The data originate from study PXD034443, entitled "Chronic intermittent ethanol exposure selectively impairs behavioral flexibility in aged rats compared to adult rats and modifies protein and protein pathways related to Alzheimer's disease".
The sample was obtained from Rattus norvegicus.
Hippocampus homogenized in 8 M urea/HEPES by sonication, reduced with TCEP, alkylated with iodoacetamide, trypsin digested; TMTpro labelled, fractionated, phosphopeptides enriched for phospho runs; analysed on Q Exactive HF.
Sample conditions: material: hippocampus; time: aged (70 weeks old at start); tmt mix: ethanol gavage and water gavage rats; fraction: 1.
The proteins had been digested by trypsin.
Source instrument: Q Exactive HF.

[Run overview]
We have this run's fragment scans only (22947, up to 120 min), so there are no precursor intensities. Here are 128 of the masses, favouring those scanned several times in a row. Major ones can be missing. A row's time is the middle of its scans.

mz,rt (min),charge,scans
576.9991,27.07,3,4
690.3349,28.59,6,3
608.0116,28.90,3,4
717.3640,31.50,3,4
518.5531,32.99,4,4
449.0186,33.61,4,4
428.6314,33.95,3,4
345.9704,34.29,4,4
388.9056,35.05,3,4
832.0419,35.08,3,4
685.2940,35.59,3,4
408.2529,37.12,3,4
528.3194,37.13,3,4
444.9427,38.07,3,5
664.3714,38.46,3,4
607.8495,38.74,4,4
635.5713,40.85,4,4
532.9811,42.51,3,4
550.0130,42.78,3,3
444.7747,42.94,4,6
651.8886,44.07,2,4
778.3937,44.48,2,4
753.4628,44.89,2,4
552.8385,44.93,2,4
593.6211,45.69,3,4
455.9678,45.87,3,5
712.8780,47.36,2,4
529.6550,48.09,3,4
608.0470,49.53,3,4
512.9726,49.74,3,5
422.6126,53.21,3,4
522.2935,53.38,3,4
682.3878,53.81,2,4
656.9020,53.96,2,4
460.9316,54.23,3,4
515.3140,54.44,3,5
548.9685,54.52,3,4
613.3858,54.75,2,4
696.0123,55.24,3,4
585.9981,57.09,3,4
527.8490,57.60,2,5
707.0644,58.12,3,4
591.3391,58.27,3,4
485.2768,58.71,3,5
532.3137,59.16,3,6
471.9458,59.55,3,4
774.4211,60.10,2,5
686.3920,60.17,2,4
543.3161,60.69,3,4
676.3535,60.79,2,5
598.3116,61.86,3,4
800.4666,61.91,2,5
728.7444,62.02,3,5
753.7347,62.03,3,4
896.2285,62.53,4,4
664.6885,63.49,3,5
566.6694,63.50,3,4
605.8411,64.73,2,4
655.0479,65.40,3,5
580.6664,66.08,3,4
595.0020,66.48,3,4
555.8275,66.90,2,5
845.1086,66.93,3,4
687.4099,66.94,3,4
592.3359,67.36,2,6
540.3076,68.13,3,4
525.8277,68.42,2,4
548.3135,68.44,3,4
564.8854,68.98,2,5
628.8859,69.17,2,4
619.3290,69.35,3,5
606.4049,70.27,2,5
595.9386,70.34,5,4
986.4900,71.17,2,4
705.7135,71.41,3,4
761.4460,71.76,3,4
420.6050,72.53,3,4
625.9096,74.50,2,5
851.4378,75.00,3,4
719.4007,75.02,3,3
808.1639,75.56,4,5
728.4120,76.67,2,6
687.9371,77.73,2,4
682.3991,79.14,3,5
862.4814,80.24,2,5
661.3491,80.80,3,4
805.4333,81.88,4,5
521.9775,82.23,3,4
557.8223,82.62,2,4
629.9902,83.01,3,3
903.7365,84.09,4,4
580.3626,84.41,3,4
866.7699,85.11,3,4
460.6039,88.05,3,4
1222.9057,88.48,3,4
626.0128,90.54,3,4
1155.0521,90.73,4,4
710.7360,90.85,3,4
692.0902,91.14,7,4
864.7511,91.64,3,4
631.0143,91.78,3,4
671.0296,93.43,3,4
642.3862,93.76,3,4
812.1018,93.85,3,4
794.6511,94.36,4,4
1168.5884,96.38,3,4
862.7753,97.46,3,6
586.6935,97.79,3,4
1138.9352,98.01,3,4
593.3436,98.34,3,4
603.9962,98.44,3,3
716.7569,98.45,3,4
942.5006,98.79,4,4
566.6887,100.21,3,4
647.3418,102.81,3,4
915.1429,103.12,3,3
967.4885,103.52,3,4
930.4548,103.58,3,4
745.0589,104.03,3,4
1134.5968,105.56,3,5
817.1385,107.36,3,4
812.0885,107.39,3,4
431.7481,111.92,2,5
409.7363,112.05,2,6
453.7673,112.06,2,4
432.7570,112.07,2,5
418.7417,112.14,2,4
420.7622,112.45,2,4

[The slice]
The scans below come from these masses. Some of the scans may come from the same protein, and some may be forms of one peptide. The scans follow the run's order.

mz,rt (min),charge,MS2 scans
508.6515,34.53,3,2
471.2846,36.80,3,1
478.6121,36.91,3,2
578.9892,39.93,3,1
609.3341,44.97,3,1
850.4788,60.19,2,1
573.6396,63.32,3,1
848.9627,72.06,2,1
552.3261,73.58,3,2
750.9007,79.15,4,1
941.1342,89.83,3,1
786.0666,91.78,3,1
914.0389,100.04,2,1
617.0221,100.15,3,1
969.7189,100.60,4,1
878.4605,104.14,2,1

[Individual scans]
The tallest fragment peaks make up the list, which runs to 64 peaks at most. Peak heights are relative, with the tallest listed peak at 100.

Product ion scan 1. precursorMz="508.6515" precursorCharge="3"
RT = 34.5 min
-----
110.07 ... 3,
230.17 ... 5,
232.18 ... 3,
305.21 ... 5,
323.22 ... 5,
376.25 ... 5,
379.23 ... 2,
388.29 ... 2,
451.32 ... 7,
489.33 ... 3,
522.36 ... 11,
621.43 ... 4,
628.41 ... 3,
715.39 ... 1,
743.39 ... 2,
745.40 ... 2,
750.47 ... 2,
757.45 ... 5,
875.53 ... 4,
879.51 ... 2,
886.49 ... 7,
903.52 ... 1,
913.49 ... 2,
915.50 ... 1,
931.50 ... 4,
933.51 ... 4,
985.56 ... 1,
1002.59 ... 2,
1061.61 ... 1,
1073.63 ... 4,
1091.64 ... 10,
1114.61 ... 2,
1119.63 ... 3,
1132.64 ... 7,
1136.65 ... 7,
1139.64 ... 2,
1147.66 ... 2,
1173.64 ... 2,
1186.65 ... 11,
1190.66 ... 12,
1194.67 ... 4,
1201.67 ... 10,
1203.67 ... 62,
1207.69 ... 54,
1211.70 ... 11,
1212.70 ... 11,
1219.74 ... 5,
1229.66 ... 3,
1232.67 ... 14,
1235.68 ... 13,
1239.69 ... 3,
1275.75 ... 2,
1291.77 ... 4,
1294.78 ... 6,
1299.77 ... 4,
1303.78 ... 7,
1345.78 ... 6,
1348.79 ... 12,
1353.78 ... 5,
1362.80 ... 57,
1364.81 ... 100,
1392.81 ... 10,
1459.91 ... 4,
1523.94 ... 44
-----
What each peak is: 451.32 -> y1 +K(+304.21), 522.36 -> y2 +A, 621.43 -> y3 +V, 750.47 -> y4 +E, 879.51 -> y5 +E, 376.25 -> b1 +(+304.21)-A, 489.33 -> b2 +I, 323.22 -> b3 2+ +R, 903.52 -> b5 +EE, 1002.59 -> b6 +V, 1073.63 -> b7 +A, 628.41 -> b3-NH3, 757.45 -> b4-NH3, 379.23 -> b4-NH3 2+, 886.49 -> b5-NH3, 985.56 -> b6-NH3, 875.53 -> a5, 1523.94 -> precursor, 305.21 -> tag ion
Sequence: (+304.21)-AIREEVAK(+304.21)
Est. probability: 90%
Protein: RIKEN cDNA D430041D05 gene like (G2, A0A8I6GJS5)

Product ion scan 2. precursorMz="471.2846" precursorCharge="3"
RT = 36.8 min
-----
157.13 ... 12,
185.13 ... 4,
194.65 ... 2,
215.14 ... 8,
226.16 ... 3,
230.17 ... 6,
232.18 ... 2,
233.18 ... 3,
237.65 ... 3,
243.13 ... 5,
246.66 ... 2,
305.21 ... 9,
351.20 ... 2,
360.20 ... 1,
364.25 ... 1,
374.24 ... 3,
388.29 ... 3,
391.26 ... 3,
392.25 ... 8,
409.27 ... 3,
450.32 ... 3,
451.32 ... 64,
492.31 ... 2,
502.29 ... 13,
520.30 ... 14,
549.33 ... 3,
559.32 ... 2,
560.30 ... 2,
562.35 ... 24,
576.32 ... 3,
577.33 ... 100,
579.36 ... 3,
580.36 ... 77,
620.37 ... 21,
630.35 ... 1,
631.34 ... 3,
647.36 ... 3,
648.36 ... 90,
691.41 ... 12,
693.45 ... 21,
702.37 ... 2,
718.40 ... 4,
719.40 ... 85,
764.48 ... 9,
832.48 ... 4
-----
What each peak is: 451.32 -> y1 +K(+304.21), 226.16 -> y1 2+, 580.36 -> y2 +E, 693.45 -> y3 +L, 764.48 -> y4 +A, 392.25 -> b1 +(+304.21)-S, 520.30 -> b2 +Q, 577.33 -> b3 +G, 648.36 -> b4 +A, 719.40 -> b5 +A, 832.48 -> b6 +L, 562.35 -> y2-H2O, 374.24 -> y4-NH3 2+, 502.29 -> b2-H2O, 559.32 -> b3-H2O, 560.30 -> b3-NH3, 630.35 -> b4-H2O, 631.34 -> b4-NH3, 702.37 -> b5-NH3, 364.25 -> a1, 492.31 -> a2, 549.33 -> a3, 620.37 -> a4, 691.41 -> a5, 157.13 -> AL-CO internal, 185.13 -> AL internal, 215.14 -> LE-CO internal, 243.13 -> LE internal, 305.21 -> tag ion
Sequence: (+304.21)-SQGAALEK(+304.21)
Est. probability: 99%
Protein: Malate dehydrogenase, cytoplasmic (Mdh1, O88989)

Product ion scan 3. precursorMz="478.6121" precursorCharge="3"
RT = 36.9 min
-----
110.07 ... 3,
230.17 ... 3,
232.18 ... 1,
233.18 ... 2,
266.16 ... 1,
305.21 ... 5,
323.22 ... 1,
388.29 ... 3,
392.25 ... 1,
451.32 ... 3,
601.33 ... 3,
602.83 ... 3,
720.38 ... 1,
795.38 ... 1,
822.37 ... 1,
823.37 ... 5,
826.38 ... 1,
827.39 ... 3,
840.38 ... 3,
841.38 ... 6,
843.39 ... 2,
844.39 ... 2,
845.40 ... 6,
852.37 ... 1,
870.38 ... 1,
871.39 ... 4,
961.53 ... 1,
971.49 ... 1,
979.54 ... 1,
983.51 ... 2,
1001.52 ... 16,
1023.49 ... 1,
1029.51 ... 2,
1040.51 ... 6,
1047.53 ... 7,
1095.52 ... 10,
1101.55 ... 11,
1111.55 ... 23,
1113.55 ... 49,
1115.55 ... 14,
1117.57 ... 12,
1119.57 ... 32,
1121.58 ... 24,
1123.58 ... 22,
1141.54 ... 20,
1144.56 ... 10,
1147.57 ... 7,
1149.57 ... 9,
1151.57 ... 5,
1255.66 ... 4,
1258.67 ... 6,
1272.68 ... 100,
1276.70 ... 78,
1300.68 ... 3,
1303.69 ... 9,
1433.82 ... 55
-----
What each peak is: no assignments
Sequence: no reliable match

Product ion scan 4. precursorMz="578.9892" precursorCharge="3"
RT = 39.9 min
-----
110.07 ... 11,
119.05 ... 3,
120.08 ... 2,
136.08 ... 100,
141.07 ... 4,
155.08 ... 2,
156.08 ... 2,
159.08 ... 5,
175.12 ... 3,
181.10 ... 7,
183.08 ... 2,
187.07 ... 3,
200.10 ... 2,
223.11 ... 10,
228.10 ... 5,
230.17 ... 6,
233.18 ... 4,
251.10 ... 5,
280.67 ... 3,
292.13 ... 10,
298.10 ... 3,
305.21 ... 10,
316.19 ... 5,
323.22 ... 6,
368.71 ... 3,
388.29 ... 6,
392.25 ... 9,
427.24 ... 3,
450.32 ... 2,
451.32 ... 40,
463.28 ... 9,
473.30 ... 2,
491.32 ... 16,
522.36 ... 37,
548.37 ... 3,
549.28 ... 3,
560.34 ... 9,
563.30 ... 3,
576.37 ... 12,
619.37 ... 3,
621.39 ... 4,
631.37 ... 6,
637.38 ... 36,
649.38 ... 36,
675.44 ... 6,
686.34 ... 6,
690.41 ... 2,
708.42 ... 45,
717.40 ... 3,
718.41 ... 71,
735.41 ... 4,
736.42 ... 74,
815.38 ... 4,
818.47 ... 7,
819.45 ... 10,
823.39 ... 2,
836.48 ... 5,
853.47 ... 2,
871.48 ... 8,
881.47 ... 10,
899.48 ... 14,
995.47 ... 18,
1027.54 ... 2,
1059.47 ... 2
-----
What each peak is: 451.32 -> y1 +K(+304.21), 522.36 -> y2 +A, 637.38 -> y3 +D, 708.42 -> y4 +A, 836.48 -> y5 +Q, 392.25 -> b1 +(+304.21)-S, 491.32 -> b2 +V, 649.38 -> b4 +SA, 736.42 -> b5 +S, 899.48 -> b6 +Y, 1027.54 -> b7 +Q, 619.37 -> y3-H2O, 690.41 -> y4-H2O, 818.47 -> y5-H2O, 819.45 -> y5-NH3, 473.30 -> b2-H2O, 560.34 -> b3-H2O, 631.37 -> b4-H2O, 718.41 -> b5-H2O, 881.47 -> b6-H2O, 621.39 -> a4, 871.48 -> a6, 141.07 -> SA-H2O internal, 159.08 -> SA internal, 187.07 -> AD internal, 200.10 -> QA internal, 223.11 -> SY-CO internal, 251.10 -> SY internal, 292.13 -> YQ internal, 136.08 -> imm(Y), 305.21 -> tag ion
Sequence: (+304.21)-SVSASYQADAK(+304.21)
Est. probability: 99%
Protein: Delta(14)-sterol reductase LBR (AABR07021955.1, A0A0G2JU83)
Probable second peptide in the scan: (+304.21)-ASLVPM(+15.99)EHC(+57.02)ITR (3+), giving 175.12 -> y1, 463.28 -> b2, 549.28 -> y4, 576.37 -> b3, 675.44 -> b4, 686.34 -> y5, 815.38 -> y6, 1059.47 -> y8

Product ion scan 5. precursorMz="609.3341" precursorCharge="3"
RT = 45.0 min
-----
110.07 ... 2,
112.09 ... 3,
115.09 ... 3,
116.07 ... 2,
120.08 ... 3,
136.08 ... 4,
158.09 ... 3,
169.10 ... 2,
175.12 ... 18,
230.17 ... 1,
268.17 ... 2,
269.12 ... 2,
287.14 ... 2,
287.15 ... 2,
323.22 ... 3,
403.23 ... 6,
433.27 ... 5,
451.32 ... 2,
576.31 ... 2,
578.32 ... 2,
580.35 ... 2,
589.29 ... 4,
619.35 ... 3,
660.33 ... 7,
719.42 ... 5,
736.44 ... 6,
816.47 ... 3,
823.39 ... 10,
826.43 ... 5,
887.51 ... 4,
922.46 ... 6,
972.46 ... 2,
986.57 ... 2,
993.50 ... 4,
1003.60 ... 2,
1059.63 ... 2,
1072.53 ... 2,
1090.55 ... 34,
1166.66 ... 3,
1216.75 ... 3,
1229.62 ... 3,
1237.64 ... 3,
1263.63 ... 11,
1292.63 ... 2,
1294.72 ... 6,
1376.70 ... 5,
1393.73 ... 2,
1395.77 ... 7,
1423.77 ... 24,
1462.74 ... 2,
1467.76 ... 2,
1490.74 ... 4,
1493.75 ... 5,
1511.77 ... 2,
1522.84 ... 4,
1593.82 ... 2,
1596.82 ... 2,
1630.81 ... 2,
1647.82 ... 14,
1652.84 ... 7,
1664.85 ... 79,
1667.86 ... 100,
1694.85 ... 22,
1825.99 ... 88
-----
What each peak is: 175.12 -> y1 +R, 403.23 -> y3 +VE, 589.29 -> y5 +GE, 660.33 -> y6 +A, 823.39 -> y7 +Y, 922.46 -> y8 +V, 993.50 -> y9 +A, 1090.55 -> y10 +P, 1393.73 -> y12 +FR, 433.27 -> b1 +(+304.21)-Q, 580.35 -> b2 +F, 736.44 -> b3 +R, 1003.60 -> b6 +PAV, 1166.66 -> b7 +Y, 619.35 -> b8 2+ +A, 1294.72 -> b9 +G, 1423.77 -> b10 +E, 1522.84 -> b11 +V, 158.09 -> y1-NH3, 287.14 -> y2-NH3, 1072.53 -> y10-H2O, 1229.62 -> y11-NH3, 1376.70 -> y12-NH3, 719.42 -> b3-NH3, 816.47 -> b4-NH3, 887.51 -> b5-NH3, 986.57 -> b6-NH3, 1395.77 -> a10, 1825.99 -> precursor, 268.17 -> PAV internal, 112.09 -> imm(R-NH3), 120.08 -> imm(F), 136.08 -> imm(Y)
Sequence: (+304.21)-QFRPAVYAGEVER
Est. probability: 99%
Protein: Uridine diphosphate glucose pyrophosphatase NUDT14 (Nudt14, D4A1D4)

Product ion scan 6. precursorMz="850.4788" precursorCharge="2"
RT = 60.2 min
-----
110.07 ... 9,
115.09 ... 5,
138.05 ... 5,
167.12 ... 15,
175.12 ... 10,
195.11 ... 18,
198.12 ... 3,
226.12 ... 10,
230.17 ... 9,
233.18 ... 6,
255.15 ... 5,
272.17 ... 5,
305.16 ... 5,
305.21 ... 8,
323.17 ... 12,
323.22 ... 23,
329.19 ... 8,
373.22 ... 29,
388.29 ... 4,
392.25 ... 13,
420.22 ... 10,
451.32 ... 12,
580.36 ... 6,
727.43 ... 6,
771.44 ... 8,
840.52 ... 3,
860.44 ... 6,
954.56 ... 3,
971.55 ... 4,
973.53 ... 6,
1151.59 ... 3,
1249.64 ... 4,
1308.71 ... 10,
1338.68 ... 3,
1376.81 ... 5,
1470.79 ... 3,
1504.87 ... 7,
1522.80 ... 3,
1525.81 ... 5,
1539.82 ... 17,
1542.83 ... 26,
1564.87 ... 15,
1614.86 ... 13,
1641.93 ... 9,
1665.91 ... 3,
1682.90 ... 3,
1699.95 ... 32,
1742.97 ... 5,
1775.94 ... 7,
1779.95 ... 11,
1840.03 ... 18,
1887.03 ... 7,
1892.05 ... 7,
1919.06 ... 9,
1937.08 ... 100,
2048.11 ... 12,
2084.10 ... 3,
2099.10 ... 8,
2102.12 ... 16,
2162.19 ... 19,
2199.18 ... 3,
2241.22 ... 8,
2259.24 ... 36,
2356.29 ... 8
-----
What each peak is: 451.32 -> y1 +K(+304.21), 580.36 -> y2 +E, 727.43 -> y3 +F, 840.52 -> y4 +L, 954.56 -> y5 +N, 1308.71 -> y8 +PEQ, 392.25 -> b1 +(+304.21)-S, 860.44 -> b5, 973.53 -> b6 +L, 1249.64 -> b8 +FE, 1699.95 -> precursor, 305.21 -> tag ion
Sequence: (+304.21)-SPEQNLFEK(+304.21)
Est. probability: 90%
Protein: Pannexin-2 (Panx2, P60571)

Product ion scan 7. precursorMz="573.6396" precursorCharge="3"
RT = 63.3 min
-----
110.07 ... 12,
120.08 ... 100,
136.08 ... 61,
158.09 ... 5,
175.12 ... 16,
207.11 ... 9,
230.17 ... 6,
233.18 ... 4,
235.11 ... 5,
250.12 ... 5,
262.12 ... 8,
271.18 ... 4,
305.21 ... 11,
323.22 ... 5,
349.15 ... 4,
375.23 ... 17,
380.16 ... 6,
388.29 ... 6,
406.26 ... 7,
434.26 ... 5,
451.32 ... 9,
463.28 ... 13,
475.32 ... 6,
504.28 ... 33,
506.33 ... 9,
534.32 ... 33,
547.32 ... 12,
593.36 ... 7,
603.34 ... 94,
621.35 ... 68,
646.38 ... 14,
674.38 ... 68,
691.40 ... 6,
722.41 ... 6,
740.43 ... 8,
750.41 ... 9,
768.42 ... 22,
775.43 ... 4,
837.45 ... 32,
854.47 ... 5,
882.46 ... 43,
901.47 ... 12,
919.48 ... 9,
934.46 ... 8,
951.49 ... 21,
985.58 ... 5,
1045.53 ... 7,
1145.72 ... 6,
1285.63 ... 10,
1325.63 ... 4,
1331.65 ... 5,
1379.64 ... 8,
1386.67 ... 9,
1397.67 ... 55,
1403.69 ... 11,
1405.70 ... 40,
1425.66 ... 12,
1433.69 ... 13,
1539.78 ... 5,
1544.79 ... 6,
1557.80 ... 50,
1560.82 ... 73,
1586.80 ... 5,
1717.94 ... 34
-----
What each peak is: 175.12 -> y1 +R, 375.23 -> y3 +SI, 504.28 -> y4 +E, 603.34 -> y5 +V, 674.38 -> y6 +A, 837.45 -> y7 +Y, 951.49 -> y8 +N, 406.26 -> b1 +(+304.21)-T, 463.28 -> b2 +G, 534.32 -> b3 +A, 621.35 -> b4 +S, 768.42 -> b5 +F, 882.46 -> b6 +N, 1045.53 -> b7 +Y, 1544.79 -> b12, 158.09 -> y1-NH3, 271.18 -> y2-NH3, 934.46 -> y8-NH3, 750.41 -> b5-H2O, 506.33 -> a3, 593.36 -> a4, 740.43 -> a5, 854.47 -> a6, 207.11 -> SF-CO internal, 235.11 -> SF internal, 262.12 -> FN internal, 349.15 -> SFN internal, 120.08 -> imm(F), 136.08 -> imm(Y), 305.21 -> tag ion
Sequence: (+304.21)-TGASFNYAVESIR
Est. probability: 99%
Protein: Ribosome-releasing factor 2, mitochondrial (Gfm2, Q5BJP6)

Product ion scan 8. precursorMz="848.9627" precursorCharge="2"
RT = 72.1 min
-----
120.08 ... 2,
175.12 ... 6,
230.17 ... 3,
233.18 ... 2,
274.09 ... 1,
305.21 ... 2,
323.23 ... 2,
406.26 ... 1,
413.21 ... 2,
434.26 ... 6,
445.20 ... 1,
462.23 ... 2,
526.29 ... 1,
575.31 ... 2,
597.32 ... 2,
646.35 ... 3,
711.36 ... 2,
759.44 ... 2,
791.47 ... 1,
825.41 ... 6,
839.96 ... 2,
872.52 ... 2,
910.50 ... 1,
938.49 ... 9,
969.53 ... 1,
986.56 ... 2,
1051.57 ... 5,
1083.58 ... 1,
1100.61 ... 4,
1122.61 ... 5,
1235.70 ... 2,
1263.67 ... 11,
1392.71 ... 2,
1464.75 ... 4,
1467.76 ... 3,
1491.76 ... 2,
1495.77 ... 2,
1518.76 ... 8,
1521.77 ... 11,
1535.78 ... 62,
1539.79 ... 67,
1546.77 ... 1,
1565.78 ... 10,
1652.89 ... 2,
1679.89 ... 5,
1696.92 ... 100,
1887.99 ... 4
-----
What each peak is: 175.12 -> y1 +R, 462.23 -> y4 +GTE, 575.31 -> y5 +L, 646.35 -> y6 +A, 759.44 -> y7 +L, 872.52 -> y8 +L, 986.56 -> y9 +N, 1100.61 -> y10 +N, 1263.67 -> y11 +Y, 434.26 -> b1 +(+304.21)-E, 597.32 -> b2 +Y, 711.36 -> b3 +N, 825.41 -> b4 +N, 938.49 -> b5 +L, 1051.57 -> b6 +L, 1122.61 -> b7 +A, 1235.70 -> b8 +L, 445.20 -> y4-NH3, 969.53 -> y9-NH3, 1083.58 -> y10-NH3, 406.26 -> a1, 910.50 -> a5, 839.96 -> precursor-H2O 2+, 1696.92 -> precursor, 305.21 -> tag ion
Sequence: (+304.21)-EYNNLLALGTER
Est. probability: 99%
Protein: PTPRF interacting protein alpha 2 (Ppfia2, A0A8I6AM56)

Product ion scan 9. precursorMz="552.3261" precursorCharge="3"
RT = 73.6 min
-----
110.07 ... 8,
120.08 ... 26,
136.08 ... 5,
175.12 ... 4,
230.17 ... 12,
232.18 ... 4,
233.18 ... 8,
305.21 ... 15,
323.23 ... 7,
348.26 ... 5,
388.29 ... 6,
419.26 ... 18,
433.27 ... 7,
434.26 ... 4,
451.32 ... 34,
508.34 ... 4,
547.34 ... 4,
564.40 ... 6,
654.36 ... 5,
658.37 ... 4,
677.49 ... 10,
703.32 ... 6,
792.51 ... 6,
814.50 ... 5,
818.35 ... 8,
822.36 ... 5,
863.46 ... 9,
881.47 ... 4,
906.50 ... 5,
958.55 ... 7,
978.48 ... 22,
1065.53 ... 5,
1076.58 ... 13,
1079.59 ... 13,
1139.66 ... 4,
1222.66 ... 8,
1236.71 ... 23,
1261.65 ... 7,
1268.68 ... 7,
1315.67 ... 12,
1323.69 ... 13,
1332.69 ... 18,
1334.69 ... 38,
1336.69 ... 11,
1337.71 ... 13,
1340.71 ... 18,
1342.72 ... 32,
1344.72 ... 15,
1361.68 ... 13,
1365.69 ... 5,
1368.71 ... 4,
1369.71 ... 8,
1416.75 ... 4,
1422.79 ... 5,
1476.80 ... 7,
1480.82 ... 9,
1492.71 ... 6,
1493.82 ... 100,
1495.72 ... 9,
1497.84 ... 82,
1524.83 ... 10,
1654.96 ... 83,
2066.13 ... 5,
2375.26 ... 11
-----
What each peak is: 451.32 -> y1 +K(+304.21), 564.40 -> y2 +I, 677.49 -> y3 +L, 792.51 -> y4 +D, 1139.66 -> y7 +PID(+21.98), 1236.71 -> y8 +P, 419.26 -> b1 +(+304.21)-N, 863.46 -> b5, 978.48 -> b6 +D, 1654.96 -> precursor, 305.21 -> tag ion
Sequence: (+304.21)-NPPIDDLIK(+304.21) plus a sodium ion in place of a proton (+21.982 Da), site not determined
Est. probability: 40%
Protein: Importin subunit alpha (Kpna3, Q56R18), if the peptide is right

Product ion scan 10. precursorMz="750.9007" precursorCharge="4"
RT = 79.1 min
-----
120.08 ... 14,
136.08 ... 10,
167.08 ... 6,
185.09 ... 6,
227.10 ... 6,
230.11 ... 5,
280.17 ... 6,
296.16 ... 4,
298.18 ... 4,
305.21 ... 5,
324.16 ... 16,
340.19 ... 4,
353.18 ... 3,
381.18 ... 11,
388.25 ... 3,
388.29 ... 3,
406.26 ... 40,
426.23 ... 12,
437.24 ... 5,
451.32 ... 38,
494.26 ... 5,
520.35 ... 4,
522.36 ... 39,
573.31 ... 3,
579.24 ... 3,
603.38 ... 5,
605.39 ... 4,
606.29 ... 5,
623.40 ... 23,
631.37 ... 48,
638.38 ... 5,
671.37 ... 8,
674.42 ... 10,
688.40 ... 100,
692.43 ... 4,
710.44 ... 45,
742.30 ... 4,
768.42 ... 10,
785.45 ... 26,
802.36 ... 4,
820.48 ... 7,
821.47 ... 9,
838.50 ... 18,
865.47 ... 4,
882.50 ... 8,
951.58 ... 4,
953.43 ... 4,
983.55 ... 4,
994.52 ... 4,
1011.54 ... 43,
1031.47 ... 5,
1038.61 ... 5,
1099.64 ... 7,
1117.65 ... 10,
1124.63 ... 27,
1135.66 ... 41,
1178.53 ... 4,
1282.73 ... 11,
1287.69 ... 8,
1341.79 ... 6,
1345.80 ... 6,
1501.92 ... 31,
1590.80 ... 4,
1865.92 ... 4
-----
What each peak is: 451.32 -> y1 +K(+304.21), 522.36 -> y2 +A, 623.40 -> y3 +T, 710.44 -> y4 +S, 838.50 -> y5 +Q, 951.58 -> y6 +L, 1038.61 -> y7 +S, 1135.66 -> y8 +P, 1282.73 -> y9 +F, 406.26 -> b1 +(+304.21)-T, 631.37 -> b3 +PQ, 688.40 -> b4 +G, 785.45 -> b5 +P, 882.50 -> b6 +P, 1011.54 -> b7 +E, 1124.63 -> b8 +I, 1287.69 -> b9 +Y, 1590.80 -> b12 +SDT, 1865.92 -> b14 +QF, 605.39 -> y3-H2O, 692.43 -> y4-H2O, 820.48 -> y5-H2O, 821.47 -> y5-NH3, 1117.65 -> y8-H2O, 671.37 -> b4-NH3, 768.42 -> b5-NH3, 865.47 -> b6-NH3, 994.52 -> b7-NH3, 603.38 -> a3, 983.55 -> a7, 167.08 -> PS-H2O internal, 185.09 -> PS internal, 227.10 -> PE internal, 230.11 -> TQ internal, 280.17 -> PSL-H2O internal, 298.18 -> PSL internal, 324.16 -> PPE internal, 340.19 -> PEI internal, 381.18 -> GPPE internal, 426.23 -> PSLQ internal, 437.24 -> PPEI internal, 606.29 -> PQGPPE internal, 120.08 -> imm(F), 136.08 -> imm(Y), 305.21 -> tag ion
Sequence: (+304.21)-TPQGPPEIYSDTQFPSLQSTAK(+304.21)
Est. probability: 99%
Protein: Protein CDV3 homolog (Cdv3, Q5XIM5)

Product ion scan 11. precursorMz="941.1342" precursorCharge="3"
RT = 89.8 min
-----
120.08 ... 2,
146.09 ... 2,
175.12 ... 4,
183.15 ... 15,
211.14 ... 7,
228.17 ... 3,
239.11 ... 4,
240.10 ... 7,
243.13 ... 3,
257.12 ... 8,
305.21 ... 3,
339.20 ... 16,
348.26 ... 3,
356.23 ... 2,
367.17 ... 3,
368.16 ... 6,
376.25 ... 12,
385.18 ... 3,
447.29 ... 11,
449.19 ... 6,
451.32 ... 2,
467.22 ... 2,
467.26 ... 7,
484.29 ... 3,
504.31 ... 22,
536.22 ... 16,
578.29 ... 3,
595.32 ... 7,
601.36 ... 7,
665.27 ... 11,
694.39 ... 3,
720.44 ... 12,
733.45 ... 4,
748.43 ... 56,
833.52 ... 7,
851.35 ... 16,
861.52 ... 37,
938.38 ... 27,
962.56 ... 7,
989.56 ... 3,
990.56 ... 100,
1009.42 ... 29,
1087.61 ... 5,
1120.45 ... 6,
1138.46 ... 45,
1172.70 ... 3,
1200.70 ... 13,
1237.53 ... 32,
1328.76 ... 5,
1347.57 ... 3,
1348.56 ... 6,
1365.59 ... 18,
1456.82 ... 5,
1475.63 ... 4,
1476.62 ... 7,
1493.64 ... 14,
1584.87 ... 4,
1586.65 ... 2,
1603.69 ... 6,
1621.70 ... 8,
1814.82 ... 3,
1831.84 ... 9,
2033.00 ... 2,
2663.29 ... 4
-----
What each peak is: 175.12 -> y1 +R, 449.19 -> y4 +GGC(+57.02), 536.22 -> y5 +S, 665.27 -> y6 +E, 851.35 -> y7 +W, 938.38 -> y8 +S, 1009.42 -> y9 +A, 1138.46 -> y10 +E, 1237.53 -> y11 +V, 1365.59 -> y12 +Q, 1493.64 -> y13 +Q, 1621.70 -> y14 +Q, 1831.84 -> y16 +PI, 376.25 -> b1 +(+304.21)-A, 447.29 -> b2 +A, 504.31 -> b3 +G, 601.36 -> b4 +P, 748.43 -> b5 +F, 861.52 -> b6 +L, 990.56 -> b7 +E, 1087.61 -> b8 +P, 1200.70 -> b9 +I, 1328.76 -> b10 +Q, 1456.82 -> b11 +Q, 1584.87 -> b12 +Q, 1120.45 -> y10-H2O, 1347.57 -> y12-H2O, 1348.56 -> y12-NH3, 1475.63 -> y13-H2O, 1476.62 -> y13-NH3, 1603.69 -> y14-H2O, 1814.82 -> y16-NH3, 348.26 -> a1, 720.44 -> a5, 833.52 -> a6, 962.56 -> a7, 1172.70 -> a9, 183.15 -> PI-CO internal, 211.14 -> PI internal, 243.13 -> LE internal, 257.12 -> QQ internal, 339.20 -> PIQ internal, 385.18 -> QQQ internal, 467.26 -> PIQQ internal, 595.32 -> PIQQQ internal, 694.39 -> PIQQQV internal, 120.08 -> imm(F), 305.21 -> tag ion
Sequence: (+304.21)-AAGPFLEPIQQQVEASWESGGC(+57.02)R
Est. probability: 99%
Protein: Protein phosphatase 1, regulatory subunit 3F (Ppp1r3f, A0A8I6AHW4)

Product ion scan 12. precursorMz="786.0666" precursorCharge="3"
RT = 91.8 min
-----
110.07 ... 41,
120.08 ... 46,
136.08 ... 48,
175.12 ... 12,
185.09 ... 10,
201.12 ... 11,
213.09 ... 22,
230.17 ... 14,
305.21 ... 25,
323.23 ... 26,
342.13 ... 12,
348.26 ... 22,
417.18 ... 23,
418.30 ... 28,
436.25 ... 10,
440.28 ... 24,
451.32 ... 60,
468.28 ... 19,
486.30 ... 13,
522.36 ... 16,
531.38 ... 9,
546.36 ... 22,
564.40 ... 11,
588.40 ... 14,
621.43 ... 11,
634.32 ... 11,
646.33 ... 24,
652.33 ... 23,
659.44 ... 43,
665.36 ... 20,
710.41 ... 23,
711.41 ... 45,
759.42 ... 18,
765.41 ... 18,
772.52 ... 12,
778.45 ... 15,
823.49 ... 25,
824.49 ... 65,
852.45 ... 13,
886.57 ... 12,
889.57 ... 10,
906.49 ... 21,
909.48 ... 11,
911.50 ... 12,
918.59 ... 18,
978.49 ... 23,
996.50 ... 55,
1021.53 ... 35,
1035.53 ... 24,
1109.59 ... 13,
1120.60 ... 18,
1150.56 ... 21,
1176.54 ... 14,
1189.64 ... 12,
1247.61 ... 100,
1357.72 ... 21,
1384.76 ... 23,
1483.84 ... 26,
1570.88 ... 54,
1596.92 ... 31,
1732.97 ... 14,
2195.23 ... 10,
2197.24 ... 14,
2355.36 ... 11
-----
What each peak is: 175.12 -> y1 +R, 486.30 -> y4 +PIT, 646.33 -> y5 +C(+57.02), 759.42 -> y6 +I, 906.49 -> y7 +F, 1035.53 -> y8 +E, 1150.56 -> y9 +D, 1247.61 -> y10 +P, 436.25 -> b1 +(+304.21)-M, 652.33 -> b3 +ES, 765.41 -> b4 +L, 852.45 -> b5 +S, 996.50 -> b7 +SG, 1109.59 -> b8 +I, 634.32 -> b3-H2O, 978.49 -> b7-H2O, 342.13 -> PDE internal, 120.08 -> imm(F), 305.21 -> tag ion
Sequence: (+304.21)-MESLSSGIPDEFIC(+57.02)PITR
Est. probability: 99%
Protein: WD repeat, SAM and U-box domain-containing protein 1 (Wdsub1, Q5FVN8)

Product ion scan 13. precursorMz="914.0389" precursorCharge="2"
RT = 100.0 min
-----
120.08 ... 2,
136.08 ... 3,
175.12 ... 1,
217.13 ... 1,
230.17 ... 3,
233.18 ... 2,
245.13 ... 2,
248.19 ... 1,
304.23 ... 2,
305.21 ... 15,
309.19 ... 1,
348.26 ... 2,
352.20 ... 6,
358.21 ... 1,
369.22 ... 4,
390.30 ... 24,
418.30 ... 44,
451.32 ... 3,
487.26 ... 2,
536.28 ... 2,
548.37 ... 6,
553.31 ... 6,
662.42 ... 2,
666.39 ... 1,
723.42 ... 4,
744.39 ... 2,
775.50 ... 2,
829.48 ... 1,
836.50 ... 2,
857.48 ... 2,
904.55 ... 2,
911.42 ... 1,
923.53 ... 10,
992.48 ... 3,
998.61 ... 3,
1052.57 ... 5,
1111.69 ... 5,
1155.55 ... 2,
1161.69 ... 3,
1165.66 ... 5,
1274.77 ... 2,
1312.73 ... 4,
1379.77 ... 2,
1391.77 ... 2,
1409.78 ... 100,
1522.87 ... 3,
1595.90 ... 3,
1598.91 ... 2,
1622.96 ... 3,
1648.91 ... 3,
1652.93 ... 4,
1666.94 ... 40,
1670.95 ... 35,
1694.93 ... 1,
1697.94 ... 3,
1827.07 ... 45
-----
What each peak is: 175.12 -> y1 +R, 369.22 -> y3 +PP, 553.31 -> y5 +PS, 666.39 -> y6 +L, 723.42 -> y7 +G, 836.50 -> y8 +L, 923.53 -> y9 +S, 1052.57 -> y10 +E, 1165.66 -> y11 +L, 1312.73 -> y12 +F, 1409.78 -> y13 +P, 418.30 -> b1 +(+304.21)-I, 662.42 -> b3 +PF, 775.50 -> b4 +L, 904.55 -> b5 +E, 1161.69 -> b8 +SLG, 1274.77 -> b9 +L, 352.20 -> y3-NH3, 536.28 -> y5-NH3, 1391.77 -> y13-H2O, 390.30 -> a1, 1827.07 -> precursor, 217.13 -> PF-CO internal, 245.13 -> PF internal, 358.21 -> PFL internal, 487.26 -> PFLE internal, 120.08 -> imm(F), 305.21 -> tag ion
Sequence: (+304.21)-IPFLESLGLPSPPR
Est. probability: 99%
Protein: Isoform 3 of Electrogenic sodium bicarbonate cotransporter 1 (Slc4a4, Q9JI66-3) (or a close relative)

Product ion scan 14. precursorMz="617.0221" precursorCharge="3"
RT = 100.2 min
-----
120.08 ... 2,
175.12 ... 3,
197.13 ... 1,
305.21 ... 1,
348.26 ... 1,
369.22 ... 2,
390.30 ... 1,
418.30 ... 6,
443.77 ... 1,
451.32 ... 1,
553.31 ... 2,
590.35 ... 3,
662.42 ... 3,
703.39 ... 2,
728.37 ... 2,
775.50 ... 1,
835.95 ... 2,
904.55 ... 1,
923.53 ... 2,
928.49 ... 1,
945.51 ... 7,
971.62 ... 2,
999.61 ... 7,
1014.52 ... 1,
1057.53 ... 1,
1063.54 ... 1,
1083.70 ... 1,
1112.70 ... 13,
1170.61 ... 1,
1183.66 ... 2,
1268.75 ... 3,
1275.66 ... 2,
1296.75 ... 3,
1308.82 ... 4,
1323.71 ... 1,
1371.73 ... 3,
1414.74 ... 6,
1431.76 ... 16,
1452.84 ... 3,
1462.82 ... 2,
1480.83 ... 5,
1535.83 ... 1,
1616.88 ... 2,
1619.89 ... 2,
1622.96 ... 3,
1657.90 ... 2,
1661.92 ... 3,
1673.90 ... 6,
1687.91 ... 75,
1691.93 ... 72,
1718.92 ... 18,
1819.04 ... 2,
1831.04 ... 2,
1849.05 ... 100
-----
What each peak is: 175.12 -> y1 +R, 369.22 -> y3 +PP, 553.31 -> y5 +PS, 923.53 -> y9, 1431.76 -> y13, 418.30 -> b1 +(+304.21)-I, 662.42 -> b3 +PF, 775.50 -> b4 +L, 1183.66 -> b8, 1296.75 -> b9 +L, 1480.83 -> b11 +PS, 1057.53 -> y10-NH3, 1170.61 -> y11-NH3, 1414.74 -> y13-NH3, 1462.82 -> b11-H2O, 390.30 -> a1, 1268.75 -> a9, 1452.84 -> a11, 1849.05 -> precursor, 120.08 -> imm(F), 305.21 -> tag ion
Sequence: (+304.21)-IPFLESLGLPSPPR + a sodium ion in place of a proton (+21.982 Da) (site open)
Est. probability: 40%
Protein: Isoform 3 of Electrogenic sodium bicarbonate cotransporter 1 (Slc4a4, Q9JI66-3) (or a close relative), if the peptide is right

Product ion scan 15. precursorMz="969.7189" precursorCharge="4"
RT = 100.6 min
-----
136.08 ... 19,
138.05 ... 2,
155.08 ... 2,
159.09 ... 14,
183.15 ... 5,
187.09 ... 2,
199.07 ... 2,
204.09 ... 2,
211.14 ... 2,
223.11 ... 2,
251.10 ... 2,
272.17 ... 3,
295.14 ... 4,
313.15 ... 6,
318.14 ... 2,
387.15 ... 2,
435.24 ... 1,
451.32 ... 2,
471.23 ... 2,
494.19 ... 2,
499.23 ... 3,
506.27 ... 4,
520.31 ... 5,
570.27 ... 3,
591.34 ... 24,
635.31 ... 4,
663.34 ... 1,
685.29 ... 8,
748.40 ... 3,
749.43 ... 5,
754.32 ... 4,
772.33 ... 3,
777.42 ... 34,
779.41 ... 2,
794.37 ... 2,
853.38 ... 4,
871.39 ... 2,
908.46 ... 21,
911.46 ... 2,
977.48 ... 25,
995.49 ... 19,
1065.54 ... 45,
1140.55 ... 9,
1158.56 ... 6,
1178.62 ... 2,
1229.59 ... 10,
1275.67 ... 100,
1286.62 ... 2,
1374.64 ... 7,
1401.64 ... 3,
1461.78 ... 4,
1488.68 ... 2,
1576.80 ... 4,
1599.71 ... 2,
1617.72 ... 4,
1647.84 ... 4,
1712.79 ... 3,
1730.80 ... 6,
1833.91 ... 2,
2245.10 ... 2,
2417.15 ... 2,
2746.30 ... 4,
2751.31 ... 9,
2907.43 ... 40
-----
What each peak is: 272.17 -> y2 +PR, 435.24 -> y3 +Y, 506.27 -> y4 +A, 635.31 -> y5 +E, 748.40 -> y6 +I, 911.46 -> y7 +Y, 1065.54 -> y9 +PG, 1178.62 -> y10 +L, 1275.67 -> y11 +P, 1461.78 -> y13 +SV, 1576.80 -> y14 +D, 1647.84 -> y15 +A, 1833.91 -> y16 +W, 520.31 -> b2 +(+304.21)-SQ, 591.34 -> b3 +A, 777.42 -> b4 +W, 908.46 -> b5 +M, 995.49 -> b6 +S, 1158.56 -> b7 +Y, 1229.59 -> b8 +A, 1286.62 -> b9 +G, 1401.64 -> b10 +D, 1488.68 -> b11 +S, 1617.72 -> b12 +E, 1730.80 -> b13 +L, 977.48 -> b6-H2O, 1140.55 -> b7-H2O, 1599.71 -> b12-H2O, 1712.79 -> b13-H2O, 749.43 -> a4, 155.08 -> PG internal, 183.15 -> LP-CO internal, 211.14 -> LP internal, 223.11 -> SY-CO internal, 251.10 -> SY internal, 295.14 -> PSQ-H2O internal, 313.15 -> PSQ internal, 318.14 -> PGY internal, 499.23 -> PSQW internal, 570.27 -> PSQWA internal, 685.29 -> PSQWAD internal, 136.08 -> imm(Y), 159.09 -> imm(W)
Sequence: (+304.21)-SQAWMSYAGDSELPSQWADSVPLPGYIEAYPR
Est. probability: 99%
Protein: RIKEN cDNA D430041D05 gene like (G2, A0A8I6GJS5)

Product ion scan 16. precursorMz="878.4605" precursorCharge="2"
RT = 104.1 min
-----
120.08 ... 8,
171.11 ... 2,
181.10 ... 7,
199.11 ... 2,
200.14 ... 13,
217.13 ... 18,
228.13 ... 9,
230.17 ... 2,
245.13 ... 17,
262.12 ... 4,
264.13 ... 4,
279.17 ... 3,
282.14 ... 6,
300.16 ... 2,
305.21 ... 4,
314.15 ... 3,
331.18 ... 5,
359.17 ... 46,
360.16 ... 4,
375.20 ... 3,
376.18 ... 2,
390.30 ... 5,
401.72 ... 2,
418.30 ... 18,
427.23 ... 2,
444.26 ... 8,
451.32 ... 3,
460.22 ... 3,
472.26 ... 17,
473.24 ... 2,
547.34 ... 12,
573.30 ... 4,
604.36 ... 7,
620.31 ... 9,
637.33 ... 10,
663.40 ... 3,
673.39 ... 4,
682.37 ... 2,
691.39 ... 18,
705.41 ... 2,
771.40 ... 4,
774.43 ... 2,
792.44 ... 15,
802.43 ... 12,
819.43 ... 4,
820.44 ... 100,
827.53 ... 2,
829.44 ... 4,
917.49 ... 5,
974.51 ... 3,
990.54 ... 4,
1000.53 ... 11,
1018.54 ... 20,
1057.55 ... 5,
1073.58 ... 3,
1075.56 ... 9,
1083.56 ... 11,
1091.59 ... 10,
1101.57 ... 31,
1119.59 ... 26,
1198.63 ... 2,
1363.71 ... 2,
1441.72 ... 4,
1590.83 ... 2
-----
What each peak is: 279.17 -> y2 +LF, 637.33 -> y5 +PFN, 418.30 -> b1 +(+304.21)-I, 547.34 -> b2 +E, 604.36 -> b3 +G, 691.39 -> b4 +S, 820.44 -> b5 +E, 917.49 -> b6 +P, 1018.54 -> b7 +T, 1119.59 -> b8 +T, 1363.71 -> b10 +PF, 1590.83 -> b12 +NL, 375.20 -> y3-H2O, 376.18 -> y3-NH3, 620.31 -> y5-NH3, 673.39 -> b4-H2O, 802.43 -> b5-H2O, 1000.53 -> b7-H2O, 1101.57 -> b8-H2O, 1198.63 -> b9-H2O, 390.30 -> a1, 663.40 -> a4, 792.44 -> a5, 990.54 -> a7, 1091.59 -> a8, 171.11 -> PT-CO internal, 181.10 -> PT-H2O internal, 199.11 -> PT internal, 200.14 -> NL-CO internal, 217.13 -> PF-CO internal, 228.13 -> NL internal, 245.13 -> PF internal, 262.12 -> FN internal, 282.14 -> PTT-H2O internal, 300.16 -> PTT internal, 359.17 -> PFN internal, 460.22 -> TPFN internal, 472.26 -> PFNL internal, 120.08 -> imm(F), 305.21 -> tag ion
Sequence: (+304.21)-IEGSEPTTPFNLF
Est. probability: 99%
Protein: Nucleolin (Ncl, P13383)

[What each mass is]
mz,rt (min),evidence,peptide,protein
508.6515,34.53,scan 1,(+304.21)-AIREEVAK(+304.21),RIKEN cDNA D430041D05 gene like (A0A8I6GJS5)
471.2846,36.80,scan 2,(+304.21)-SQGAALEK(+304.21),Mdh1
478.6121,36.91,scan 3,unassigned,-
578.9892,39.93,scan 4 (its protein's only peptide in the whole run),(+304.21)-SVSASYQADAK(+304.21),Delta(14)-sterol reductase LBR (A0A0G2JU83) (rests on one peptide)
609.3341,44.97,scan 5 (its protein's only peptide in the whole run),(+304.21)-QFRPAVYAGEVER,Nudt14 (rests on one peptide)
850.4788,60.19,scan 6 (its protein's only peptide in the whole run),(+304.21)-SPEQNLFEK(+304.21),Panx2 (rests on one peptide)
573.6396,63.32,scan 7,(+304.21)-TGASFNYAVESIR,Gfm2
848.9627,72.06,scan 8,(+304.21)-EYNNLLALGTER,Ppfia2
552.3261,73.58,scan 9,(+304.21)-NPPIDDLIK(+304.21) with a sodium ion in place of a proton (+21.982 Da); the site is not settled (only a guess),"Kpna3, if the peptide is right"
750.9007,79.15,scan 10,(+304.21)-TPQGPPEIYSDTQFPSLQSTAK(+304.21),Cdv3
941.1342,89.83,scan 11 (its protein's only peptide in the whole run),(+304.21)-AAGPFLEPIQQQVEASWESGGC(+57.02)R,Ppp1r3f (rests on one peptide)
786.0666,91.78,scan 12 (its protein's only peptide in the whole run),(+304.21)-MESLSSGIPDEFIC(+57.02)PITR,Wdsub1 (rests on one peptide)
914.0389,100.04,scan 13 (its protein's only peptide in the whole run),(+304.21)-IPFLESLGLPSPPR,Slc4a4 (or a close relative) (rests on one peptide)
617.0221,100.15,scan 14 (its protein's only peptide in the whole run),(+304.21)-IPFLESLGLPSPPR with a sodium ion in place of a proton (+21.982 Da) (unlocalised) (only a guess),"Slc4a4 (or a close relative), if the peptide is right (rests on one peptide)"
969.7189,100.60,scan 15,(+304.21)-SQAWMSYAGDSELPSQWADSVPLPGYIEAYPR,RIKEN cDNA D430041D05 gene like (A0A8I6GJS5)
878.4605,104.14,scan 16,(+304.21)-IEGSEPTTPFNLF,Ncl

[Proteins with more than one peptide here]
- Scans 1 and 15: 2 peptides of RIKEN cDNA D430041D05 gene like (G2, A0A8I6GJS5). These scans cover residues 2036-2067 and 2128-2135 of its 2148 residues.